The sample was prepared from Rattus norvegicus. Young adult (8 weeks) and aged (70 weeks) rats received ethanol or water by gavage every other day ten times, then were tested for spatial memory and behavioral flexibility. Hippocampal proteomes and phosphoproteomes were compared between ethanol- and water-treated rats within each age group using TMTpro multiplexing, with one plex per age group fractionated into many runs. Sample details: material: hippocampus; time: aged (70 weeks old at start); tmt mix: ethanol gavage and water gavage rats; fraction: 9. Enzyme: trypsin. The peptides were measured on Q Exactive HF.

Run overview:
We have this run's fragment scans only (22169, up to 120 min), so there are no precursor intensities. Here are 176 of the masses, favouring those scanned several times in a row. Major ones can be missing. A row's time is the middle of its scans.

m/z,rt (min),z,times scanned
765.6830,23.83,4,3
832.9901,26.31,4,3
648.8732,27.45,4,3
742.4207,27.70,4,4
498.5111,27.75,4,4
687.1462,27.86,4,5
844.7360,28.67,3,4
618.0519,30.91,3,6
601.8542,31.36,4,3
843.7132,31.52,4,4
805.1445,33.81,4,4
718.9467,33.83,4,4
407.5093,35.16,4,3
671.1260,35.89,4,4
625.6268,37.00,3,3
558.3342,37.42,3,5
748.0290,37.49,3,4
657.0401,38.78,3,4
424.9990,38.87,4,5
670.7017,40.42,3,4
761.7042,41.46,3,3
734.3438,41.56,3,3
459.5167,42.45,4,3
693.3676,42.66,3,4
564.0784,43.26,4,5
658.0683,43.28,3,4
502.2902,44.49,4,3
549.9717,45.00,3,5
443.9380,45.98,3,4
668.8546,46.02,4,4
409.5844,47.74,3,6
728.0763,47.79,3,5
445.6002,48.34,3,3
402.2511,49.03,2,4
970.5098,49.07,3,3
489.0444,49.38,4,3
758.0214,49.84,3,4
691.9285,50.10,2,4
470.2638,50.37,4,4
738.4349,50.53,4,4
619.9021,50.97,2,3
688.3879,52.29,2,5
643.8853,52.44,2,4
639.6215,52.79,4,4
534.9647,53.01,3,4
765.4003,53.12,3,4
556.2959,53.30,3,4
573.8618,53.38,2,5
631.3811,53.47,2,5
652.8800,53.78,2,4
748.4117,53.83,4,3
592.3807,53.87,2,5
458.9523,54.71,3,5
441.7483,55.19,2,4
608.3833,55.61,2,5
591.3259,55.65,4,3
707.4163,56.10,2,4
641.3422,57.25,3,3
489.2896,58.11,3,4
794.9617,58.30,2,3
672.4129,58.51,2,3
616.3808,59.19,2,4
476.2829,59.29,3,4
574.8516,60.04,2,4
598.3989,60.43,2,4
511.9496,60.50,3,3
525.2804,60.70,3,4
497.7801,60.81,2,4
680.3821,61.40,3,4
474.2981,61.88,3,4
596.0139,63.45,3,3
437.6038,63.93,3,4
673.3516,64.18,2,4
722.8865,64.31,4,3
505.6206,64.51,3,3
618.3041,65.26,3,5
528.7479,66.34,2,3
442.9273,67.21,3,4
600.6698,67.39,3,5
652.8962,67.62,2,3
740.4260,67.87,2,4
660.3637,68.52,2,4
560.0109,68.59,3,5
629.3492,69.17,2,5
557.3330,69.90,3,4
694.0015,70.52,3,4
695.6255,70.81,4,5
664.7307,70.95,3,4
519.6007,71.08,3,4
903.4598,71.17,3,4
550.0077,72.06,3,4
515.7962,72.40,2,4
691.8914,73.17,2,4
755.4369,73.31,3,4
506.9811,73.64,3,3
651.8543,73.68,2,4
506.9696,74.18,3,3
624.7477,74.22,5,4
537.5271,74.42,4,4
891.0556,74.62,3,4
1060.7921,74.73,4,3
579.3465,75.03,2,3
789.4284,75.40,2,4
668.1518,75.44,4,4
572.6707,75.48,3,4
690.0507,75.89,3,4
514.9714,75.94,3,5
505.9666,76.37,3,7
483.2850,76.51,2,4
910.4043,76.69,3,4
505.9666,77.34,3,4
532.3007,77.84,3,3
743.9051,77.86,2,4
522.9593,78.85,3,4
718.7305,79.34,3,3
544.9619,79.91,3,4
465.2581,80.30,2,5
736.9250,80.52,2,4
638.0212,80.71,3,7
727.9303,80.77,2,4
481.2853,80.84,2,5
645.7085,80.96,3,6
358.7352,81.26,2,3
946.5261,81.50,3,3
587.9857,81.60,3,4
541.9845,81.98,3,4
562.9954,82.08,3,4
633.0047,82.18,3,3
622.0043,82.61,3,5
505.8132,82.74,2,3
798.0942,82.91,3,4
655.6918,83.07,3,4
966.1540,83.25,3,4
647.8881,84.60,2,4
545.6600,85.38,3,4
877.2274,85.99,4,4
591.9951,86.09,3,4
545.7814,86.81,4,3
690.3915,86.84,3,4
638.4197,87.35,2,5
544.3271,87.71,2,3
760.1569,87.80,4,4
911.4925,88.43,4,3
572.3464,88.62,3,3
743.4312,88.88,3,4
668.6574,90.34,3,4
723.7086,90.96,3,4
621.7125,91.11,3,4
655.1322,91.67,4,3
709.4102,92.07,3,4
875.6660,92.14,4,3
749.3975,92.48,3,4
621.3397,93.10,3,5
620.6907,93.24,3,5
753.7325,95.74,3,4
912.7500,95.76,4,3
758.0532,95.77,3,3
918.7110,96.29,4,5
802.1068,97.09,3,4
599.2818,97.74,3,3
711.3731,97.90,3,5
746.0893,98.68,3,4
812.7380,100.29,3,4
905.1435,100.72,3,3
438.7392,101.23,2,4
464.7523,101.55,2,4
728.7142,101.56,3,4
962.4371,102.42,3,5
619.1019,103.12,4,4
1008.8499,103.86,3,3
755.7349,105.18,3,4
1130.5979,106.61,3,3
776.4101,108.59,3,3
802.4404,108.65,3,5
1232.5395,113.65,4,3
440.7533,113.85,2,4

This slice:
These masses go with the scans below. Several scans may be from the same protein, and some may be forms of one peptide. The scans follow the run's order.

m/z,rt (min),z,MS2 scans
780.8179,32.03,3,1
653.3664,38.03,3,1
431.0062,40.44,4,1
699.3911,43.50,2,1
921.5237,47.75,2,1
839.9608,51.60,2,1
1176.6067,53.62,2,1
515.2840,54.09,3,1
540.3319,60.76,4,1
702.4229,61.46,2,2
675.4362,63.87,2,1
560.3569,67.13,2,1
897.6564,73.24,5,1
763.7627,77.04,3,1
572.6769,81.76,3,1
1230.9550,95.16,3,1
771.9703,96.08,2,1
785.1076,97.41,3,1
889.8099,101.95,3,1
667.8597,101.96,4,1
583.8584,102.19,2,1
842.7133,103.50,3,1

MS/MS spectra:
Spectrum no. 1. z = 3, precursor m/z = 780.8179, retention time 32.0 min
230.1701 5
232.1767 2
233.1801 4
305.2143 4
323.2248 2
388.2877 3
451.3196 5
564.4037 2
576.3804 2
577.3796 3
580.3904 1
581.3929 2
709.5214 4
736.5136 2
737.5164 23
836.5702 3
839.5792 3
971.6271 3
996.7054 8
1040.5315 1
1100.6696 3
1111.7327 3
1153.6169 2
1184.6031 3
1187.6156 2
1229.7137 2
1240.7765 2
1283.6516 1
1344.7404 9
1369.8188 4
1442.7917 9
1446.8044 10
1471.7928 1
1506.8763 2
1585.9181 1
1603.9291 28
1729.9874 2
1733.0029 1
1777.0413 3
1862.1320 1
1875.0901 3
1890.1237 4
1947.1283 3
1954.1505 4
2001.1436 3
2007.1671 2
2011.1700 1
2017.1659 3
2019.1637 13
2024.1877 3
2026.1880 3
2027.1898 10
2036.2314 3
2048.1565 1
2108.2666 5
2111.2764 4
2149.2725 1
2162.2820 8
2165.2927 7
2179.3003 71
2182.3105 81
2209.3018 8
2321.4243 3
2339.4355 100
Candidate: (tmtpro)-K(tmtpro)PHEEDK(tmtpro)LK(tmtpro) - 99%
Interpreted peaks:
* 305.2143 = cleaved tag
* 451.3196 = y1
* 564.4037 = y2
* 709.5214 = a1
* 737.5164 = b1
* 971.6271 = b3
* 996.7054 = y3
* 1040.5315 = int. PHEEDK(tmtpro)
* 1100.6696 = b4
* 1111.7327 = y4
* 1229.7137 = b5
* 1240.7765 = y5
* 1344.7404 = b6
* 1369.8188 = y6
* 1506.8763 = y7
* 1585.9181 = y8-18
* 1603.9291 = y8
* 1777.0413 = b7
* 1862.1320 = a8
* 1890.1237 = b8

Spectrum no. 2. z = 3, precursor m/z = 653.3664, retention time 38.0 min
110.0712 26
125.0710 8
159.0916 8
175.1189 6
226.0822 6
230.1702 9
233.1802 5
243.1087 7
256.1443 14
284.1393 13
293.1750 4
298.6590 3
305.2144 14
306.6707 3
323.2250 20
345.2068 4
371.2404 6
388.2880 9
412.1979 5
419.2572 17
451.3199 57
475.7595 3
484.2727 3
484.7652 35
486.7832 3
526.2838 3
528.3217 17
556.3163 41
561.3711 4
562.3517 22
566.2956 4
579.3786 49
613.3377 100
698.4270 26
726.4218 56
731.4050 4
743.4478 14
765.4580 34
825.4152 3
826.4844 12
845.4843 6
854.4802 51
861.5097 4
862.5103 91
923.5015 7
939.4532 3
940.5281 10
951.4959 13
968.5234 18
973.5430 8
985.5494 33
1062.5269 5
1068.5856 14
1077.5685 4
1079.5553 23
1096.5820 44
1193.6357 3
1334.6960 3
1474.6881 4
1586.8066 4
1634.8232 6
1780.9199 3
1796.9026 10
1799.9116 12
Candidate: (tmtpro)-NHGLQNQPWQK(tmtpro) - 99%
Interpreted peaks:
* 110.0712 = imm. H
* 159.0916 = imm. W
* 243.1087 = int. QN
* 256.1443 = int. PW-28
* 284.1393 = int. PW
* 298.6590 = b3-17^2
* 305.2144 = cleaved tag
* 412.1979 = int. QPW
* 419.2572 = b1
* 451.3199 = y1
* 475.7595 = b6-18^2
* 484.7652 = b6^2
* 528.3217 = a2
* 556.3163 = b2
* 561.3711 = y2-18
* 562.3517 = y2-17
* 579.3786 = y2
* 613.3377 = b3
* 698.4270 = a4
* 726.4218 = b4
* 765.4580 = y3
* 826.4844 = a5
* 845.4843 = y4-17
* 854.4802 = b5
* 862.5103 = y4
* 940.5281 = a6
* 951.4959 = b6-17
* 968.5234 = b6
* 973.5430 = y5-17
* 1068.5856 = a7
* 1079.5553 = b7-17
* 1096.5820 = b7
* 1193.6357 = b8

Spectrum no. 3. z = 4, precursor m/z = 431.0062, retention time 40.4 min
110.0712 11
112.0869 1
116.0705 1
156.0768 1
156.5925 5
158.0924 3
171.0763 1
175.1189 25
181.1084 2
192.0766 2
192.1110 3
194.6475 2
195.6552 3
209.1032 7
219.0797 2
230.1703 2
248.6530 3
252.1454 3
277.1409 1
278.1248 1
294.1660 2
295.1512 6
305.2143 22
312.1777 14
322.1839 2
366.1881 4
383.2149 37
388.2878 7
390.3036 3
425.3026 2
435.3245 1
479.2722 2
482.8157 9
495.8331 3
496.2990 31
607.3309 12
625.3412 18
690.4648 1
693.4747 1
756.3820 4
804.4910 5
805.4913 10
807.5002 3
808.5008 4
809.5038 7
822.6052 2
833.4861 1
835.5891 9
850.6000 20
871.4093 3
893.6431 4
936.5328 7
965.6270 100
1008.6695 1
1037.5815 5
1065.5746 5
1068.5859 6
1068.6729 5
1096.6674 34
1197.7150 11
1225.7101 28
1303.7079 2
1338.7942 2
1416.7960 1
Candidate: (tmtpro)-LK(tmtpro)DMELAHR - 99%
Interpreted peaks:
* 110.0712 = imm. H
* 112.0869 = imm. R-17
* 156.5925 = y2^2
* 158.0924 = y1-17
* 175.1189 = y1
* 181.1084 = int. AH-28
* 192.1110 = y3^2
* 209.1032 = int. AH
* 248.6530 = y4^2
* 294.1660 = y2-18
* 295.1512 = y2-17
* 305.2143 = cleaved tag
* 312.1777 = y2
* 366.1881 = y3-17
* 383.2149 = y3
* 390.3036 = a1
* 479.2722 = y4-17
* 496.2990 = y4
* 607.3309 = y5-18
* 625.3412 = y5
* 756.3820 = y6
* 822.6052 = a2
* 850.6000 = b2
* 871.4093 = y7
* 965.6270 = b3
* 1068.6729 = a4
* 1096.6674 = b4
* 1197.7150 = a5
* 1225.7101 = b5
* 1303.7079 = y8
* 1338.7942 = b6

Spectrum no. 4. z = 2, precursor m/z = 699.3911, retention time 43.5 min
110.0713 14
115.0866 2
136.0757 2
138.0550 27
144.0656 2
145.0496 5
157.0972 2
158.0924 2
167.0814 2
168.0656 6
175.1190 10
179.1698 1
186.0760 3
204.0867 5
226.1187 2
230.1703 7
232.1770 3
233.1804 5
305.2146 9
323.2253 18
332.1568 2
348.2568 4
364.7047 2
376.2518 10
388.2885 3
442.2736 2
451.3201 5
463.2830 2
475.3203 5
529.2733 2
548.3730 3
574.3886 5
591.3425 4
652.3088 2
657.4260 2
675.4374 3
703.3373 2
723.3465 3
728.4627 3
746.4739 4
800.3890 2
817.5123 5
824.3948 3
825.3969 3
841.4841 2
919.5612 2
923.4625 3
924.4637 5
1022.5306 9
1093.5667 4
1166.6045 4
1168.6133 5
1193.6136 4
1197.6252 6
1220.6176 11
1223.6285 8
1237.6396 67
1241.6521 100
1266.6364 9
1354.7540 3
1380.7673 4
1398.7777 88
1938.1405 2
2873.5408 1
Candidate: (tmtpro)-AVVTAATMSSR - 90%
Interpreted peaks:
* 158.0924 = y1-17
* 175.1190 = y1
* 305.2146 = cleaved tag
* 332.1568 = y3-17
* 348.2568 = a1
* 376.2518 = b1
* 475.3203 = b2
* 574.3886 = b3
* 652.3088 = y6
* 657.4260 = b4-18
* 675.4374 = b4
* 723.3465 = y7
* 728.4627 = b5-18
* 746.4739 = b5
* 817.5123 = b6
* 824.3948 = y8
* 923.4625 = y9
* 1022.5306 = y10

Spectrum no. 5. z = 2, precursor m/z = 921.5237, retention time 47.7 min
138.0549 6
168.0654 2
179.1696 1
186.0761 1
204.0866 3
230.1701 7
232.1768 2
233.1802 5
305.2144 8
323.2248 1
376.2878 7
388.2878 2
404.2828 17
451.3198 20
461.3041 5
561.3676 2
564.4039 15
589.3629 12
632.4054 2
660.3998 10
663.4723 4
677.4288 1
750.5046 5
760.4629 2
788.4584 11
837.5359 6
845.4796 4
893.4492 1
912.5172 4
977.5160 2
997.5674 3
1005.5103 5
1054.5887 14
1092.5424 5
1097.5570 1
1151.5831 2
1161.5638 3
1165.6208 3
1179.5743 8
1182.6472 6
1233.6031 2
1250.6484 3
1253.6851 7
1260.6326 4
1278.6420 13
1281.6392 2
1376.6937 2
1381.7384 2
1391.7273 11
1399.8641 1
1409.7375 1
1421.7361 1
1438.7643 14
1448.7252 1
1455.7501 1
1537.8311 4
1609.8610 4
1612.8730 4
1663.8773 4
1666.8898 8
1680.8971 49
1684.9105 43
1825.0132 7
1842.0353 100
Candidate: (tmtpro)-VGQAQGC(cam)SSVLK(tmtpro) - 99%
Interpreted peaks:
* 305.2144 = cleaved tag
* 376.2878 = a1
* 404.2828 = b1
* 451.3198 = y1
* 461.3041 = b2
* 561.3676 = a3
* 564.4039 = y2
* 589.3629 = b3
* 632.4054 = a4
* 660.3998 = b4
* 663.4723 = y3
* 750.5046 = y4
* 760.4629 = a5
* 788.4584 = b5
* 837.5359 = y5
* 845.4796 = b6
* 912.5172 = prec-18^2
* 977.5160 = a7
* 997.5674 = y6
* 1005.5103 = b7
* 1054.5887 = y7
* 1092.5424 = b8
* 1151.5831 = a9
* 1161.5638 = b9-18
* 1165.6208 = y8-17
* 1179.5743 = b9
* 1182.6472 = y8
* 1250.6484 = a10
* 1253.6851 = y9
* 1260.6326 = b10-18
* 1278.6420 = b10
* 1381.7384 = y10
* 1391.7273 = b11
* 1421.7361 = y11-17
* 1438.7643 = y11
* 1842.0353 = prec

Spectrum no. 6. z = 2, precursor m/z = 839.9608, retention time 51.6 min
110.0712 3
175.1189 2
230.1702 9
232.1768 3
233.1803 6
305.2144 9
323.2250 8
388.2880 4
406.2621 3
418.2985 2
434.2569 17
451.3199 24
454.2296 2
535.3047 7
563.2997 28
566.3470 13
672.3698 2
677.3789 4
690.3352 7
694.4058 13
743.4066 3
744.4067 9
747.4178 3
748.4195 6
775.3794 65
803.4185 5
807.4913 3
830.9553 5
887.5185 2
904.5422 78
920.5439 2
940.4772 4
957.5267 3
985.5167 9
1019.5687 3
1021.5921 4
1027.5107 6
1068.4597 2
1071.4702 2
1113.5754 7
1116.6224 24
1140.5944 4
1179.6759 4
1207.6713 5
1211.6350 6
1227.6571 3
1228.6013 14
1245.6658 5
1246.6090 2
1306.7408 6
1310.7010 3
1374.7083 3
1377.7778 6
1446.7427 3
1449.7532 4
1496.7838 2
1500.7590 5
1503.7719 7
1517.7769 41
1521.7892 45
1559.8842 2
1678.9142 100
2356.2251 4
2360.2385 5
Candidate: (tmtpro)-EEPDPLQDK(tmtpro) - 99%
Interpreted peaks:
* 305.2144 = cleaved tag
* 406.2621 = a1
* 434.2569 = b1
* 451.3199 = y1
* 454.2296 = int. DPLQ
* 535.3047 = a2
* 563.2997 = b2
* 566.3470 = y2
* 677.3789 = y3-17
* 694.4058 = y3
* 775.3794 = b4
* 807.4913 = y4
* 830.9553 = prec-18^2
* 887.5185 = y5-17
* 904.5422 = y5
* 957.5267 = a6
* 985.5167 = b6
* 1019.5687 = y6
* 1113.5754 = b7
* 1116.6224 = y7
* 1227.6571 = y8-18
* 1228.6013 = b8
* 1245.6658 = y8
* 1678.9142 = prec

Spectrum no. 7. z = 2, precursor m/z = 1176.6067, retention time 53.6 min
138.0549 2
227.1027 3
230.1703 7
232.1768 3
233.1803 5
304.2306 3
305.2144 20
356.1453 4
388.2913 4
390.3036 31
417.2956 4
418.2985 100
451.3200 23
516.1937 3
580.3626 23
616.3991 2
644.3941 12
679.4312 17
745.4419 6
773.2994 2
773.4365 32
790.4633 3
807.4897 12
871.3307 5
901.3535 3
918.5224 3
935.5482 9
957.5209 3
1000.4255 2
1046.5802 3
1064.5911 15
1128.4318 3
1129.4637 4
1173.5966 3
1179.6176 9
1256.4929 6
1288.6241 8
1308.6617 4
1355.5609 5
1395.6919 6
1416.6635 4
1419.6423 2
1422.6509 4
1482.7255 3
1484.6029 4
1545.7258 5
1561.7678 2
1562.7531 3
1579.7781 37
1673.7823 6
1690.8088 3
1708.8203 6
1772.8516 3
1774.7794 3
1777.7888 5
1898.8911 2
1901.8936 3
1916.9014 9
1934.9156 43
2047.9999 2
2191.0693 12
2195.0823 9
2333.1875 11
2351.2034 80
Candidate: (tmtpro)-LPEEPSSEDEQQVEK(tmtpro) - 99%
Interpreted peaks:
* 227.1027 = int. PE
* 305.2144 = cleaved tag
* 356.1453 = int. PEE
* 390.3036 = a1
* 418.2985 = b1
* 451.3200 = y1
* 516.1937 = int. PSSED
* 580.3626 = y2
* 616.3991 = a3
* 644.3941 = b3
* 679.4312 = y3
* 745.4419 = a4
* 773.4365 = b4
* 790.4633 = y4-17
* 807.4897 = y4
* 918.5224 = y5-17
* 935.5482 = y5
* 957.5209 = b6
* 1046.5802 = y6-18
* 1064.5911 = y6
* 1173.5966 = b8
* 1179.6176 = y7
* 1288.6241 = b9
* 1308.6617 = y8
* 1395.6919 = y9
* 1482.7255 = y10
* 1545.7258 = b11
* 1561.7678 = y11-18
* 1562.7531 = y11-17
* 1579.7781 = y11
* 1673.7823 = b12
* 1690.8088 = y12-18
* 1708.8203 = y12
* 1772.8516 = b13
* 1901.8936 = b14
* 1916.9014 = y14-18
* 1934.9156 = y14

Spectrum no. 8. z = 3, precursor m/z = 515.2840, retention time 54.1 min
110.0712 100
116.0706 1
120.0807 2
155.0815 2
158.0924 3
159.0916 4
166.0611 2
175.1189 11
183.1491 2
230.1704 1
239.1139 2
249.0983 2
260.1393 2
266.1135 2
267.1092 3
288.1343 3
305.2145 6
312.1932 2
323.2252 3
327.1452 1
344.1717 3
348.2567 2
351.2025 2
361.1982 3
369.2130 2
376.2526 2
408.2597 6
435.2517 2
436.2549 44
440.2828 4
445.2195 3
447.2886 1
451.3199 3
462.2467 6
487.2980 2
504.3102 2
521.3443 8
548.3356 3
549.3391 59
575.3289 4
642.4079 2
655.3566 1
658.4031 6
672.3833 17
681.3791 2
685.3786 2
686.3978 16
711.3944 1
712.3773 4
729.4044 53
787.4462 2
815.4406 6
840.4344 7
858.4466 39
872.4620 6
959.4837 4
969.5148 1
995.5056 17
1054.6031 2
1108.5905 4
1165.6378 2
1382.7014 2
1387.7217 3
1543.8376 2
Candidate: (tmtpro)-MIHEGPLTWR - 99%
Interpreted peaks:
* 110.0712 = imm. H
* 155.0815 = int. GP
* 158.0924 = y1-17
* 159.0916 = imm. W
* 175.1189 = y1
* 239.1139 = int. HE-28
* 249.0983 = int. HE-18
* 260.1393 = int. TW-28
* 267.1092 = int. HE
* 288.1343 = int. TW
* 305.2145 = cleaved tag
* 312.1932 = int. PLT
* 344.1717 = y2-17
* 361.1982 = y2
* 369.2130 = int. GPLT
* 408.2597 = a1
* 436.2549 = b1
* 445.2195 = y3-17
* 462.2467 = y3
* 521.3443 = a2
* 549.3391 = b2
* 575.3289 = y4
* 655.3566 = y5-17
* 658.4031 = a3
* 672.3833 = y5
* 686.3978 = b3
* 711.3944 = y6-18
* 712.3773 = y6-17
* 729.4044 = y6
* 787.4462 = a4
* 815.4406 = b4
* 840.4344 = y7-18
* 858.4466 = y7
* 872.4620 = b5
* 969.5148 = b6
* 995.5056 = y8
* 1108.5905 = y9
* 1165.6378 = b8-18
* 1543.8376 = prec

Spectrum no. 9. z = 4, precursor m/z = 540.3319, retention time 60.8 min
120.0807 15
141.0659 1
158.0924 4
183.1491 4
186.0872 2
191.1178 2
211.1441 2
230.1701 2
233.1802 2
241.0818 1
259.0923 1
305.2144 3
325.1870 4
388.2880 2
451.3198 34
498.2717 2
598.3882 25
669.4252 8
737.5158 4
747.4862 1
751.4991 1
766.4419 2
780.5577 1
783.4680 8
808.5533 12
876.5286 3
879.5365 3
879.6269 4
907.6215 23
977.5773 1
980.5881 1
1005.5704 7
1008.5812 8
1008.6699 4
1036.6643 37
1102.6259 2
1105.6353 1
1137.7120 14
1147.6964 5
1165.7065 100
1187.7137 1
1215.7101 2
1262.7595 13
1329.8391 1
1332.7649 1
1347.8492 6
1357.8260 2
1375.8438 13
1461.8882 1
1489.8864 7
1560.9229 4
Candidate: (tmtpro)-K(tmtpro)AVEEPLNAFK(tmtpro) - 99%
Interpreted peaks:
* 120.0807 = imm. F
* 158.0924 = int. NA-28
* 183.1491 = int. PL-28
* 186.0872 = int. NA
* 211.1441 = int. PL
* 241.0818 = int. EE-18
* 259.0923 = int. EE
* 305.2144 = cleaved tag
* 325.1870 = int. PLN
* 451.3198 = y1
* 598.3882 = y2
* 669.4252 = y3
* 737.5158 = b1
* 766.4419 = y4-17
* 780.5577 = a2
* 783.4680 = y4
* 808.5533 = b2
* 879.6269 = a3
* 907.6215 = b3
* 1008.6699 = a4
* 1036.6643 = b4
* 1137.7120 = a5
* 1147.6964 = b5-18
* 1165.7065 = b5
* 1262.7595 = b6
* 1347.8492 = a7
* 1357.8260 = b7-18
* 1375.8438 = b7
* 1461.8882 = a8
* 1489.8864 = b8
* 1560.9229 = b9

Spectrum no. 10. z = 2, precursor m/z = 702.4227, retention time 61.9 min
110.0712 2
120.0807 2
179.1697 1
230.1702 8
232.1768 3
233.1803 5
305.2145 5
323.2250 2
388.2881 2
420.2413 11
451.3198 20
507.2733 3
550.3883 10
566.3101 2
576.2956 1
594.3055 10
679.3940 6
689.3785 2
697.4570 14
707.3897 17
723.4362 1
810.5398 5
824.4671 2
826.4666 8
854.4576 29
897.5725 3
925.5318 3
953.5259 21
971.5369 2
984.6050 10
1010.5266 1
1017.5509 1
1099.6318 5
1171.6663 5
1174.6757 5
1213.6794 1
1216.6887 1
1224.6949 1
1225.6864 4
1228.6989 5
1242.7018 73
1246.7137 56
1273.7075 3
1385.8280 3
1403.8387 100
Candidate: (tmtpro)-DSSLFVK(tmtpro) - 99%
Interpreted peaks:
* 120.0807 = imm. F
* 305.2145 = cleaved tag
* 420.2413 = b1
* 451.3198 = y1
* 507.2733 = b2
* 550.3883 = y2
* 566.3101 = a3
* 576.2956 = b3-18
* 594.3055 = b3
* 679.3940 = a4
* 689.3785 = b4-18
* 697.4570 = y3
* 707.3897 = b4
* 810.5398 = y4
* 826.4666 = a5
* 854.4576 = b5
* 897.5725 = y5
* 925.5318 = a6
* 953.5259 = b6
* 984.6050 = y6
* 1403.8387 = prec

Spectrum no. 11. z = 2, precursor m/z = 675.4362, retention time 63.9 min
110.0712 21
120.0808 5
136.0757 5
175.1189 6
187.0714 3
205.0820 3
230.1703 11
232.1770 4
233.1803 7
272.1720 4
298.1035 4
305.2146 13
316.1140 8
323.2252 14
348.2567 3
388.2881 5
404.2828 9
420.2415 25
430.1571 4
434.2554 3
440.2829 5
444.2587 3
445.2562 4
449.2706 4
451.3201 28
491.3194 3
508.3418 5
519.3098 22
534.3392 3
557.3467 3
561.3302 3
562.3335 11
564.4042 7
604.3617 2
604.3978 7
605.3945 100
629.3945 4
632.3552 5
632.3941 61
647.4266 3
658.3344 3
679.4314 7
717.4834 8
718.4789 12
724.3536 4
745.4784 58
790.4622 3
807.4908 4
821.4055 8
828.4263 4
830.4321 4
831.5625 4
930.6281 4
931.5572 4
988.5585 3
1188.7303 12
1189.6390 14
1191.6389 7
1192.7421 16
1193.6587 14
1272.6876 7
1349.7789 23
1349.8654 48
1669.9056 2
Candidate: (tmtpro)-DVLIPGK(tmtpro) - 99%
Interpreted peaks:
* 305.2146 = cleaved tag
* 420.2415 = b1
* 451.3201 = y1
* 491.3194 = a2
* 508.3418 = y2
* 519.3098 = b2
* 604.3978 = a3
* 605.3945 = y3
* 632.3941 = b3
* 717.4834 = a4
* 718.4789 = y4
* 745.4784 = b4
* 831.5625 = y5
* 930.6281 = y6
* 1349.8654 = prec

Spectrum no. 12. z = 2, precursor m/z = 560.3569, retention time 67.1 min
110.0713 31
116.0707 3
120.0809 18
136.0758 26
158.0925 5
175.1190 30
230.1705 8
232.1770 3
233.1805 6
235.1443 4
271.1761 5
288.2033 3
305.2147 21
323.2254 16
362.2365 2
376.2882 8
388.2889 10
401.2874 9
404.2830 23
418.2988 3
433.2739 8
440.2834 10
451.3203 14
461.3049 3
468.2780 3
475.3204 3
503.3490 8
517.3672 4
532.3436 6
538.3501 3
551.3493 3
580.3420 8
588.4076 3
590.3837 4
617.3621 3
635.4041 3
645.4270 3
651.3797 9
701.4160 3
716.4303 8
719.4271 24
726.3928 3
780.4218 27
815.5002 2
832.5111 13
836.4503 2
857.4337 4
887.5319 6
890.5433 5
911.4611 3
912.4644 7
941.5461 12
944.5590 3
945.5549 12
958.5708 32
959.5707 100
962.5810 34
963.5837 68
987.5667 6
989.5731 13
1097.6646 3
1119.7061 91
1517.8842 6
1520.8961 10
Candidate: (tmtpro)-VVSELLR - 99%
Interpreted peaks:
* 158.0925 = y1-17
* 175.1190 = y1
* 271.1761 = y2-17
* 288.2033 = y2
* 305.2147 = cleaved tag
* 376.2882 = a1
* 401.2874 = y3
* 404.2830 = b1
* 503.3490 = b2
* 551.3493 = prec-18^2
* 590.3837 = b3
* 617.3621 = y5
* 701.4160 = b4-18
* 716.4303 = y6
* 719.4271 = b4
* 832.5111 = b5
* 1119.7061 = prec

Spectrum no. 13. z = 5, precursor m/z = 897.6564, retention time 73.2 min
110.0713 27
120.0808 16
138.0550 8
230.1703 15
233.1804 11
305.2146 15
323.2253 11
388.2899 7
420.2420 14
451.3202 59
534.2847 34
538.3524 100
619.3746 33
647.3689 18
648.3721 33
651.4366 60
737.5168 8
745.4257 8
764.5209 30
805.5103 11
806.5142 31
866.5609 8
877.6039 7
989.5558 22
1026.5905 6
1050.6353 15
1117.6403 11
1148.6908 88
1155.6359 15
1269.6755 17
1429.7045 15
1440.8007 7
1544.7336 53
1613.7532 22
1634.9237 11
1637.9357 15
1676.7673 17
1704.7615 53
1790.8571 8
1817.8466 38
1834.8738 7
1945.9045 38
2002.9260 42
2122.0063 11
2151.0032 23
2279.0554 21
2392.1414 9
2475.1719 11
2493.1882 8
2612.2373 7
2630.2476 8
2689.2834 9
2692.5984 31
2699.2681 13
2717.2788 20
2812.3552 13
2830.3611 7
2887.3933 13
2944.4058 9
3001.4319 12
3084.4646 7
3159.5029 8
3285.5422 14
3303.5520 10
Candidate: (tmtpro)-K(tmtpro)EC(cam)ENC(cam)DC(cam)LQGFQLTHSLGGGTGSGM(ox)GTLLISK(tmtpro) - 98%
Interpreted peaks:
* 110.0713 = imm. H
* 120.0808 = imm. F
* 305.2146 = cleaved tag
* 451.3202 = y1
* 538.3524 = y2
* 651.4366 = y3
* 737.5168 = b1
* 764.5209 = y4
* 866.5609 = b2
* 877.6039 = y5
* 1026.5905 = b3
* 1155.6359 = b4
* 1269.6755 = b5
* 1429.7045 = b6
* 1544.7336 = b7
* 1676.7673 = a8
* 1704.7615 = b8
* 1817.8466 = b9
* 1945.9045 = b10
* 2002.9260 = b11
* 2475.1719 = b15-17
* 2612.2373 = b16-17
* 2699.2681 = b17-17
* 2812.3552 = b18-17
* 3084.4646 = b22-17
* 3285.5422 = b25-17

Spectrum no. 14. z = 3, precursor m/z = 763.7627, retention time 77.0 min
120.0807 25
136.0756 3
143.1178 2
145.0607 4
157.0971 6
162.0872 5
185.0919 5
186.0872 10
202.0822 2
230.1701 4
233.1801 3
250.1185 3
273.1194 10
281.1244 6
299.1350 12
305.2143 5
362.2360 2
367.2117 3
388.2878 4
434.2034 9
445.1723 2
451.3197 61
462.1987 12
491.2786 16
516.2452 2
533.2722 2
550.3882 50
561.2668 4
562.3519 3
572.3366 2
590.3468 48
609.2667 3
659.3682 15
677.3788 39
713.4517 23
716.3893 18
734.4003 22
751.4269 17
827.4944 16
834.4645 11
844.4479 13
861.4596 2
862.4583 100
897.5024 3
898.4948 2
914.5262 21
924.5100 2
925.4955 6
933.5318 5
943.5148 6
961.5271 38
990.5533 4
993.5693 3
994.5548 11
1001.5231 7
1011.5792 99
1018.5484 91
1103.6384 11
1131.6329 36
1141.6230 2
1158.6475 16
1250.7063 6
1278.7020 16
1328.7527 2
Candidate: (tmtpro)-GEVSGQVGLFPSNYVK(tmtpro) - 99%
Interpreted peaks:
* 120.0807 = imm. F
* 136.0756 = imm. Y
* 145.0607 = int. SG
* 157.0971 = int. VG
* 185.0919 = int. PS
* 186.0872 = int. GQ
* 202.0822 = int. SN
* 273.1194 = int. SGQ
* 281.1244 = int. PSN-18
* 299.1350 = int. PSN
* 305.2143 = cleaved tag
* 362.2360 = b1
* 451.3197 = y1
* 462.1987 = int. PSNY
* 491.2786 = b2
* 550.3882 = y2
* 561.2668 = int. PSNYV
* 562.3519 = a3
* 572.3366 = b3-18
* 590.3468 = b3
* 659.3682 = b4-18
* 677.3788 = b4
* 713.4517 = y3
* 716.3893 = b5-18
* 734.4003 = b5
* 827.4944 = y4
* 834.4645 = a6
* 844.4479 = b6-18
* 862.4583 = b6
* 897.5024 = y5-17
* 914.5262 = y5
* 933.5318 = a7
* 943.5148 = b7-18
* 961.5271 = b7
* 990.5533 = a8
* 993.5693 = y6-18
* 994.5548 = y6-17
* 1001.5231 = b8-17
* 1011.5792 = y6
* 1018.5484 = b8
* 1103.6384 = a9
* 1131.6329 = b9
* 1141.6230 = y7-17
* 1158.6475 = y7
* 1250.7063 = a10
* 1278.7020 = b10
* 1328.7527 = y9

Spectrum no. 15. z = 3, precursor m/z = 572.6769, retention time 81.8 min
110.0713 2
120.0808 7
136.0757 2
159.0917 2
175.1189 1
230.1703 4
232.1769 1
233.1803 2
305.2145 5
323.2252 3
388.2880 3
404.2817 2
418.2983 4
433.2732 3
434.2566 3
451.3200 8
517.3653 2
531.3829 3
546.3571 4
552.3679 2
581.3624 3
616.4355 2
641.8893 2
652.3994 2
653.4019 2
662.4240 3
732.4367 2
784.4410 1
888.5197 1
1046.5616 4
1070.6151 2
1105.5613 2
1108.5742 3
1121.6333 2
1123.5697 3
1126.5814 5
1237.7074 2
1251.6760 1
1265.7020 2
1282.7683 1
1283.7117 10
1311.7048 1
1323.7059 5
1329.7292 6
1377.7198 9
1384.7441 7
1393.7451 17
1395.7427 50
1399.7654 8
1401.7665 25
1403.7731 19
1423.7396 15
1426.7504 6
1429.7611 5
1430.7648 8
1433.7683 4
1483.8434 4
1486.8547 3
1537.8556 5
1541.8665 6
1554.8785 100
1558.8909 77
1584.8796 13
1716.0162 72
Candidate: not identified

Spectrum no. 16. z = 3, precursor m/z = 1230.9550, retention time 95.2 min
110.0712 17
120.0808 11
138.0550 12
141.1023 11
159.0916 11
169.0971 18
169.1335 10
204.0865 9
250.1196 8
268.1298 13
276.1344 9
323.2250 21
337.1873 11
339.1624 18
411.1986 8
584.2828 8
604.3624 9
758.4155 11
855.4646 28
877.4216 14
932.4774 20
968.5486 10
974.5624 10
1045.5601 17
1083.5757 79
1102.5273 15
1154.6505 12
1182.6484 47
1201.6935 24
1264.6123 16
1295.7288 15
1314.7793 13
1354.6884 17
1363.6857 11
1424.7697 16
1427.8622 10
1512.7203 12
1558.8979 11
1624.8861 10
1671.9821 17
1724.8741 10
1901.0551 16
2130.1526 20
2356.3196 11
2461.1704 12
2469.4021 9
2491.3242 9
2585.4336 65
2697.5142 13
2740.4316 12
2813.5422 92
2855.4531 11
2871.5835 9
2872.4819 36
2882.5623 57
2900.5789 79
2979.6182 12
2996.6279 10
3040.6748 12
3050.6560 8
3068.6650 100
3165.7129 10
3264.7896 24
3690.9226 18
Candidate: (tmtpro)-LEWIQAHVQC(cam)EGLSEQLVFNSVTNC(cam)LGPR selected as M+2 - 50%; else (tmtpro)-TRFSYAEYFALFHSGSAPSRSSSPPESPPAR - 5%; else something unlisted - 45%
The evidence is split between these peptides.
Interpreted peaks (first sequence):
* 110.0712 = imm. H
* 120.0808 = imm. F
* 159.0916 = imm. W
* 974.5624 = b5
* 1182.6484 = b7
* 1264.6123 = y11
* 1363.6857 = y12
* 2855.4531 = b22-17
* 2872.4819 = b22

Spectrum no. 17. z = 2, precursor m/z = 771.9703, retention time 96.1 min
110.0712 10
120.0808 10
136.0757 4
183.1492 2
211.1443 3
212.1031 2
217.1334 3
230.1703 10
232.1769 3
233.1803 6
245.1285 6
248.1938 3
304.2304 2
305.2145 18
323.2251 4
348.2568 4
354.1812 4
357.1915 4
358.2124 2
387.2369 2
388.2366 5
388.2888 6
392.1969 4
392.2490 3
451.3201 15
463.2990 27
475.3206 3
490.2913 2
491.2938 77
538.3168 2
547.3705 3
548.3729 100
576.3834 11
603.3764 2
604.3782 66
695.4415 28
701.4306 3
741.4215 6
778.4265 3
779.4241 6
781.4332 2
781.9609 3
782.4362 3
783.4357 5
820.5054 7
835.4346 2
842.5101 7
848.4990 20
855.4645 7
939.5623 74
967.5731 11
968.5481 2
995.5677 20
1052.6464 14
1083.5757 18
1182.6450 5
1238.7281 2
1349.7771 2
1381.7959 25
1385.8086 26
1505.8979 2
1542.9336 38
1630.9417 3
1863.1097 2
Candidate: (tmtpro)-WLPFFPK(tmtpro) - 99%
Interpreted peaks:
* 120.0808 = imm. F
* 183.1492 = int. LP-28
* 211.1443 = int. LP
* 217.1334 = int. PF-28
* 245.1285 = int. PF
* 305.2145 = cleaved tag
* 358.2124 = int. LPF
* 392.1969 = int. PFF
* 451.3201 = y1
* 463.2990 = a1
* 491.2938 = b1
* 548.3729 = y2
* 576.3834 = a2
* 604.3782 = b2
* 695.4415 = y3
* 701.4306 = b3
* 820.5054 = a4
* 842.5101 = y4
* 848.4990 = b4
* 939.5623 = y5
* 967.5731 = a5
* 995.5677 = b5
* 1052.6464 = y6
* 1542.9336 = prec

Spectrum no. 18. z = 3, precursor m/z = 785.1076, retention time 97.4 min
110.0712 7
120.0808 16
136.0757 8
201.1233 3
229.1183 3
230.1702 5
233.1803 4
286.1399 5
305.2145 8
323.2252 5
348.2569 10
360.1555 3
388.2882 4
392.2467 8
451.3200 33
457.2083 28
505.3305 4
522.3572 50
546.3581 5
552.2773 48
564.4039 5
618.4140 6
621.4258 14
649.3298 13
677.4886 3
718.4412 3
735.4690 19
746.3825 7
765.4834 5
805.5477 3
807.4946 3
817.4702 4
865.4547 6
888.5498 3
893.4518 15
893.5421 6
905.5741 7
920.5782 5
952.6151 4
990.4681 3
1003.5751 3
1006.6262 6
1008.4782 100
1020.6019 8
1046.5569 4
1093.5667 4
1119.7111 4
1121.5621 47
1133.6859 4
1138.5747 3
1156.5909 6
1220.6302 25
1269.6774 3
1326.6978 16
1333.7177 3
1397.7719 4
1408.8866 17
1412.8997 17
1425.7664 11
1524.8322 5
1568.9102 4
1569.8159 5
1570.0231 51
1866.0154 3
Candidate: (tmtpro)-SC(cam)PPFDIVIDGLNVAK(tmtpro) - 99%
Interpreted peaks:
* 120.0808 = imm. F
* 201.1233 = int. DI-28
* 229.1183 = int. DI
* 286.1399 = int. IDG
* 305.2145 = cleaved tag
* 360.1555 = int. PFD
* 392.2467 = b1
* 451.3200 = y1
* 457.2083 = int. PPFD
* 505.3305 = y2-17
* 522.3572 = y2
* 552.2773 = b2
* 621.4258 = y3
* 649.3298 = b3
* 718.4412 = y4-17
* 735.4690 = y4
* 746.3825 = b4
* 865.4547 = a5
* 888.5498 = y6-17
* 893.4518 = b5
* 905.5741 = y6
* 990.4681 = b6-18
* 1003.5751 = y7-17
* 1008.4782 = b6
* 1020.6019 = y7
* 1093.5667 = a7
* 1121.5621 = b7
* 1133.6859 = y8
* 1220.6302 = b8
* 1333.7177 = b9

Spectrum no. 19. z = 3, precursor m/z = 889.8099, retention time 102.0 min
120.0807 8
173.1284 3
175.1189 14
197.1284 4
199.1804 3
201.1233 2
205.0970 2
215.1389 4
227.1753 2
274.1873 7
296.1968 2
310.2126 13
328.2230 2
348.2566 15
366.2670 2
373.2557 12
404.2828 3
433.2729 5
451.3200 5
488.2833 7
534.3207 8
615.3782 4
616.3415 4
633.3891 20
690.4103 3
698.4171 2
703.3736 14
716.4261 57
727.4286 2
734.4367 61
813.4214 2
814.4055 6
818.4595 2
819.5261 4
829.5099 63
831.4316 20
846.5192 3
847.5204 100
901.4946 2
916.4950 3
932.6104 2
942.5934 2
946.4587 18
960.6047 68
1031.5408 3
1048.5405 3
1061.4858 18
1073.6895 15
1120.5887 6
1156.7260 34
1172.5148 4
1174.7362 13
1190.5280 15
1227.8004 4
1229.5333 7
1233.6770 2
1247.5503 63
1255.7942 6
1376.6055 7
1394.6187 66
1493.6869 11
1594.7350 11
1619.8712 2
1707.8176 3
Candidate: (tmtpro)-QTVTLLLTVFGEDDQSQDVVR - 99%
Interpreted peaks:
* 120.0807 = imm. F
* 173.1284 = int. TV-28
* 175.1189 = y1
* 197.1284 = int. TL-18
* 199.1804 = int. LL-28
* 201.1233 = int. TV
* 205.0970 = int. FG
* 215.1389 = int. TL
* 227.1753 = int. LL
* 274.1873 = y2
* 310.2126 = int. TLL-18
* 328.2230 = int. TLL
* 373.2557 = y3
* 433.2729 = b1
* 488.2833 = y4
* 534.3207 = b2
* 615.3782 = b3-18
* 616.3415 = y5
* 633.3891 = b3
* 703.3736 = y6
* 716.4261 = b4-18
* 734.4367 = b4
* 813.4214 = y7-18
* 814.4055 = y7-17
* 819.5261 = a5
* 829.5099 = b5-18
* 831.4316 = y7
* 847.5204 = b5
* 932.6104 = a6
* 942.5934 = b6-18
* 946.4587 = y8
* 960.6047 = b6
* 1061.4858 = y9
* 1073.6895 = b7
* 1156.7260 = b8-18
* 1172.5148 = y10-18
* 1174.7362 = b8
* 1190.5280 = y10
* 1229.5333 = y11-18
* 1247.5503 = y11
* 1255.7942 = b9-18
* 1376.6055 = y12-18
* 1394.6187 = y12
* 1493.6869 = y13
* 1594.7350 = y14
* 1707.8176 = y15

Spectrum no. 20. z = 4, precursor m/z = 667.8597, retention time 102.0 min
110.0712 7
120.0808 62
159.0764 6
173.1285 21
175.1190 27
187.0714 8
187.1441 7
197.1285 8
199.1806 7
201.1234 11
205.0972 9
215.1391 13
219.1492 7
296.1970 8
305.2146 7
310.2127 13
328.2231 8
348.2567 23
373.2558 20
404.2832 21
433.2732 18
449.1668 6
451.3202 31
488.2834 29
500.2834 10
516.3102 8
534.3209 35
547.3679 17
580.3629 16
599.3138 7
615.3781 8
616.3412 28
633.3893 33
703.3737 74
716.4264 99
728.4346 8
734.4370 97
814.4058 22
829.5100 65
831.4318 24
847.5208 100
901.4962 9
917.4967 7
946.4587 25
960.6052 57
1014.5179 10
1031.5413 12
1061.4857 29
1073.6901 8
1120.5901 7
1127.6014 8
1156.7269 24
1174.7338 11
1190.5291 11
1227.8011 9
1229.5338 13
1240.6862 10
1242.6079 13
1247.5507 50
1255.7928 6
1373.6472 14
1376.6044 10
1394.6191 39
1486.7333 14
Candidate: (tmtpro)-QTVTLLLTVFGEDDQSQDVVR selected as M+1 - 99%
Interpreted peaks:
* 120.0808 = imm. F
* 159.0764 = int. GE-28
* 173.1285 = int. TV-28
* 175.1190 = y1
* 187.0714 = int. GE
* 187.1441 = int. TL-28
* 197.1285 = int. TL-18
* 201.1234 = int. TV
* 205.0972 = int. FG
* 215.1391 = int. TL
* 305.2146 = cleaved tag
* 310.2127 = int. TLL-18
* 328.2231 = int. TLL
* 373.2558 = y3
* 433.2732 = b1
* 449.1668 = int. FGED
* 488.2834 = y4
* 516.3102 = b2-18
* 534.3209 = b2
* 599.3138 = y5-17
* 615.3781 = b3-18
* 616.3412 = y5
* 633.3893 = b3
* 703.3737 = y6
* 716.4264 = b4-18
* 734.4370 = b4
* 814.4058 = y7-17
* 829.5100 = b5-18
* 831.4318 = y7
* 847.5208 = b5
* 946.4587 = y8
* 960.6052 = b6
* 1061.4857 = y9
* 1073.6901 = b7
* 1156.7269 = b8-18
* 1174.7338 = b8
* 1190.5291 = y10
* 1229.5338 = y11-18
* 1247.5507 = y11
* 1255.7928 = b9-18
* 1376.6044 = y12-18
* 1394.6191 = y12

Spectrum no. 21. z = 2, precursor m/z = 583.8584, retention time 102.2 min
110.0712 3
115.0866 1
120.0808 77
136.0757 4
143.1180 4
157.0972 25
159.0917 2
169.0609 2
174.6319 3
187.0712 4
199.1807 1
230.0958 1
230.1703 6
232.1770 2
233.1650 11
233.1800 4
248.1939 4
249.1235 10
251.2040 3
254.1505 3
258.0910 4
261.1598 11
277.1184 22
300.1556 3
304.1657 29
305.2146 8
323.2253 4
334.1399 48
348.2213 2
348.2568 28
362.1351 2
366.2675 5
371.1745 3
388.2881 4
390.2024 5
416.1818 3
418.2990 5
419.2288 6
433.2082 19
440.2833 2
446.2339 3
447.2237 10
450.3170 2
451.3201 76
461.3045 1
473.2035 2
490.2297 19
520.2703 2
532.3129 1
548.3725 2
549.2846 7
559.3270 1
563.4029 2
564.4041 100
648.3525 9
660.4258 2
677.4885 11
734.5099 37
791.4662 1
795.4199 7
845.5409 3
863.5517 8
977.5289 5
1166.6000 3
Candidate: (ac)-INYGILK(tmtpro) - 95%
Interpreted peaks:
* 136.0757 = imm. Y
* 305.2146 = cleaved tag
* 416.1818 = b3-17
* 433.2082 = b3
* 451.3201 = y1
* 473.2035 = b4-17
* 490.2297 = b4
* 564.4041 = y2
* 677.4885 = y3
* 734.5099 = y4

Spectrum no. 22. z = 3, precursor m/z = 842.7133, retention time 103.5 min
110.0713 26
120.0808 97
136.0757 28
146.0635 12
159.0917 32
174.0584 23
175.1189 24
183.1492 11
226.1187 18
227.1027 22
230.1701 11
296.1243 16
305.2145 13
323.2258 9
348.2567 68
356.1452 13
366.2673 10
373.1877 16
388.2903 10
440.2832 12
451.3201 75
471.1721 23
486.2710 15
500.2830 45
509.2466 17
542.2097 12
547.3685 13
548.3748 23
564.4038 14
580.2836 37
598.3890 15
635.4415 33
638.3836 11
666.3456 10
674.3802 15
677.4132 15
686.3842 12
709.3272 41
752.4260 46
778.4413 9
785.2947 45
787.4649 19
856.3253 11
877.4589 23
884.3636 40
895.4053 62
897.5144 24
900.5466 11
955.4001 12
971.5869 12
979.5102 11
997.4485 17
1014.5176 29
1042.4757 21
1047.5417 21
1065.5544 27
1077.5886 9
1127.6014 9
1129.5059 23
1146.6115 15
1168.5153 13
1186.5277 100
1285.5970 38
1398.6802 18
Candidate: (ac)-MAPEEDAGGEVLVGSFWEAGNYR - 99%
Interpreted peaks:
* 120.0808 = imm. F
* 136.0757 = imm. Y
* 146.0635 = a1
* 159.0917 = imm. W
* 174.0584 = b1
* 175.1189 = y1
* 356.1452 = int. PEE
* 471.1721 = int. PEED
* 509.2466 = y4
* 542.2097 = int. PEEDA
* 580.2836 = y5
* 709.3272 = y6
* 895.4053 = y7
* 1042.4757 = y8
* 1129.5059 = y9
* 1168.5153 = y10-18
* 1186.5277 = y10
* 1285.5970 = y11
* 1398.6802 = y12

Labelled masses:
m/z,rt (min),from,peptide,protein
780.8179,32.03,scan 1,(tmtpro)-K(tmtpro)PHEEDK(tmtpro)LK(tmtpro),Itsn1
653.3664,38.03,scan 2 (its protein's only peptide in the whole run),(tmtpro)-NHGLQNQPWQK(tmtpro),Nfx1 (rests on one peptide)
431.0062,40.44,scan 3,(tmtpro)-LK(tmtpro)DMELAHR,Arhgef11
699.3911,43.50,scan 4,(tmtpro)-AVVTAATMSSR,Grm7
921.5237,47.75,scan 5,(tmtpro)-VGQAQGC(cam)SSVLK(tmtpro),Snph
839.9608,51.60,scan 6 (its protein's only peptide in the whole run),(tmtpro)-EEPDPLQDK(tmtpro),Fam210a (rests on one peptide)
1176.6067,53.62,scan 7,(tmtpro)-LPEEPSSEDEQQVEK(tmtpro),Itsn1
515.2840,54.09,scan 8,(tmtpro)-MIHEGPLTWR,Arhgef11
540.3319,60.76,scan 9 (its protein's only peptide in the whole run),(tmtpro)-K(tmtpro)AVEEPLNAFK(tmtpro),Cd47 (or a close relative) (rests on one peptide)
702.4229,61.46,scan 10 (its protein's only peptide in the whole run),(tmtpro)-DSSLFVK(tmtpro),Cdc42ep4 (rests on one peptide)
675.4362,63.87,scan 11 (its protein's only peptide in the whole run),(tmtpro)-DVLIPGK(tmtpro),Erp44 (rests on one peptide)
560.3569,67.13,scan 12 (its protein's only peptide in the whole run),(tmtpro)-VVSELLR,Gnpat (rests on one peptide)
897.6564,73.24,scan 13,(tmtpro)-K(tmtpro)EC(cam)ENC(cam)DC(cam)LQGFQLTHSLGGGTGSGM(ox)GTLLISK(tmtpro),Tubb3
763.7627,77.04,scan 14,(tmtpro)-GEVSGQVGLFPSNYVK(tmtpro),Itsn1
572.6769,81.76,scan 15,no label,-
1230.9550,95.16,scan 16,(tmtpro)-LEWIQAHVQC(cam)EGLSEQLVFNSVTNC(cam)LGPR selected as M+2 (uncertain),"Itsn1, if the peptide is right"
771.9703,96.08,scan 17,(tmtpro)-WLPFFPK(tmtpro),Arhgef11
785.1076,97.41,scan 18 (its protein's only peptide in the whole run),(tmtpro)-SC(cam)PPFDIVIDGLNVAK(tmtpro),Prorp (rests on one peptide)
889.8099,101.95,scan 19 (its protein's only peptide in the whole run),(tmtpro)-QTVTLLLTVFGEDDQSQDVVR,Rnf170 (rests on one peptide)
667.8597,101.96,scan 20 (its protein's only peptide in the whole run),(tmtpro)-QTVTLLLTVFGEDDQSQDVVR selected as M+1,Rnf170 (rests on one peptide)
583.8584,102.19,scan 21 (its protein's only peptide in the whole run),(ac)-INYGILK(tmtpro),Mettl8 (rests on one peptide)
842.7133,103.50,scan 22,(ac)-MAPEEDAGGEVLVGSFWEAGNYR,Pacsin3

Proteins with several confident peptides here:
- Scans 1, 7 and 14: 3 peptides of Intersectin-1 (Itsn1, Q9WVE9). These scans cover residues 329-343, 673-681 and 1187-1202 of its 1713 residues. Scan 16 may belong here too.
- Scans 3, 8 and 17: 3 peptides of Rho guanine nucleotide exchange factor 11 (Arhgef11, Q9ES67). These scans cover residues 525-531, 974-983 and 1444-1452 of its 1527 residues.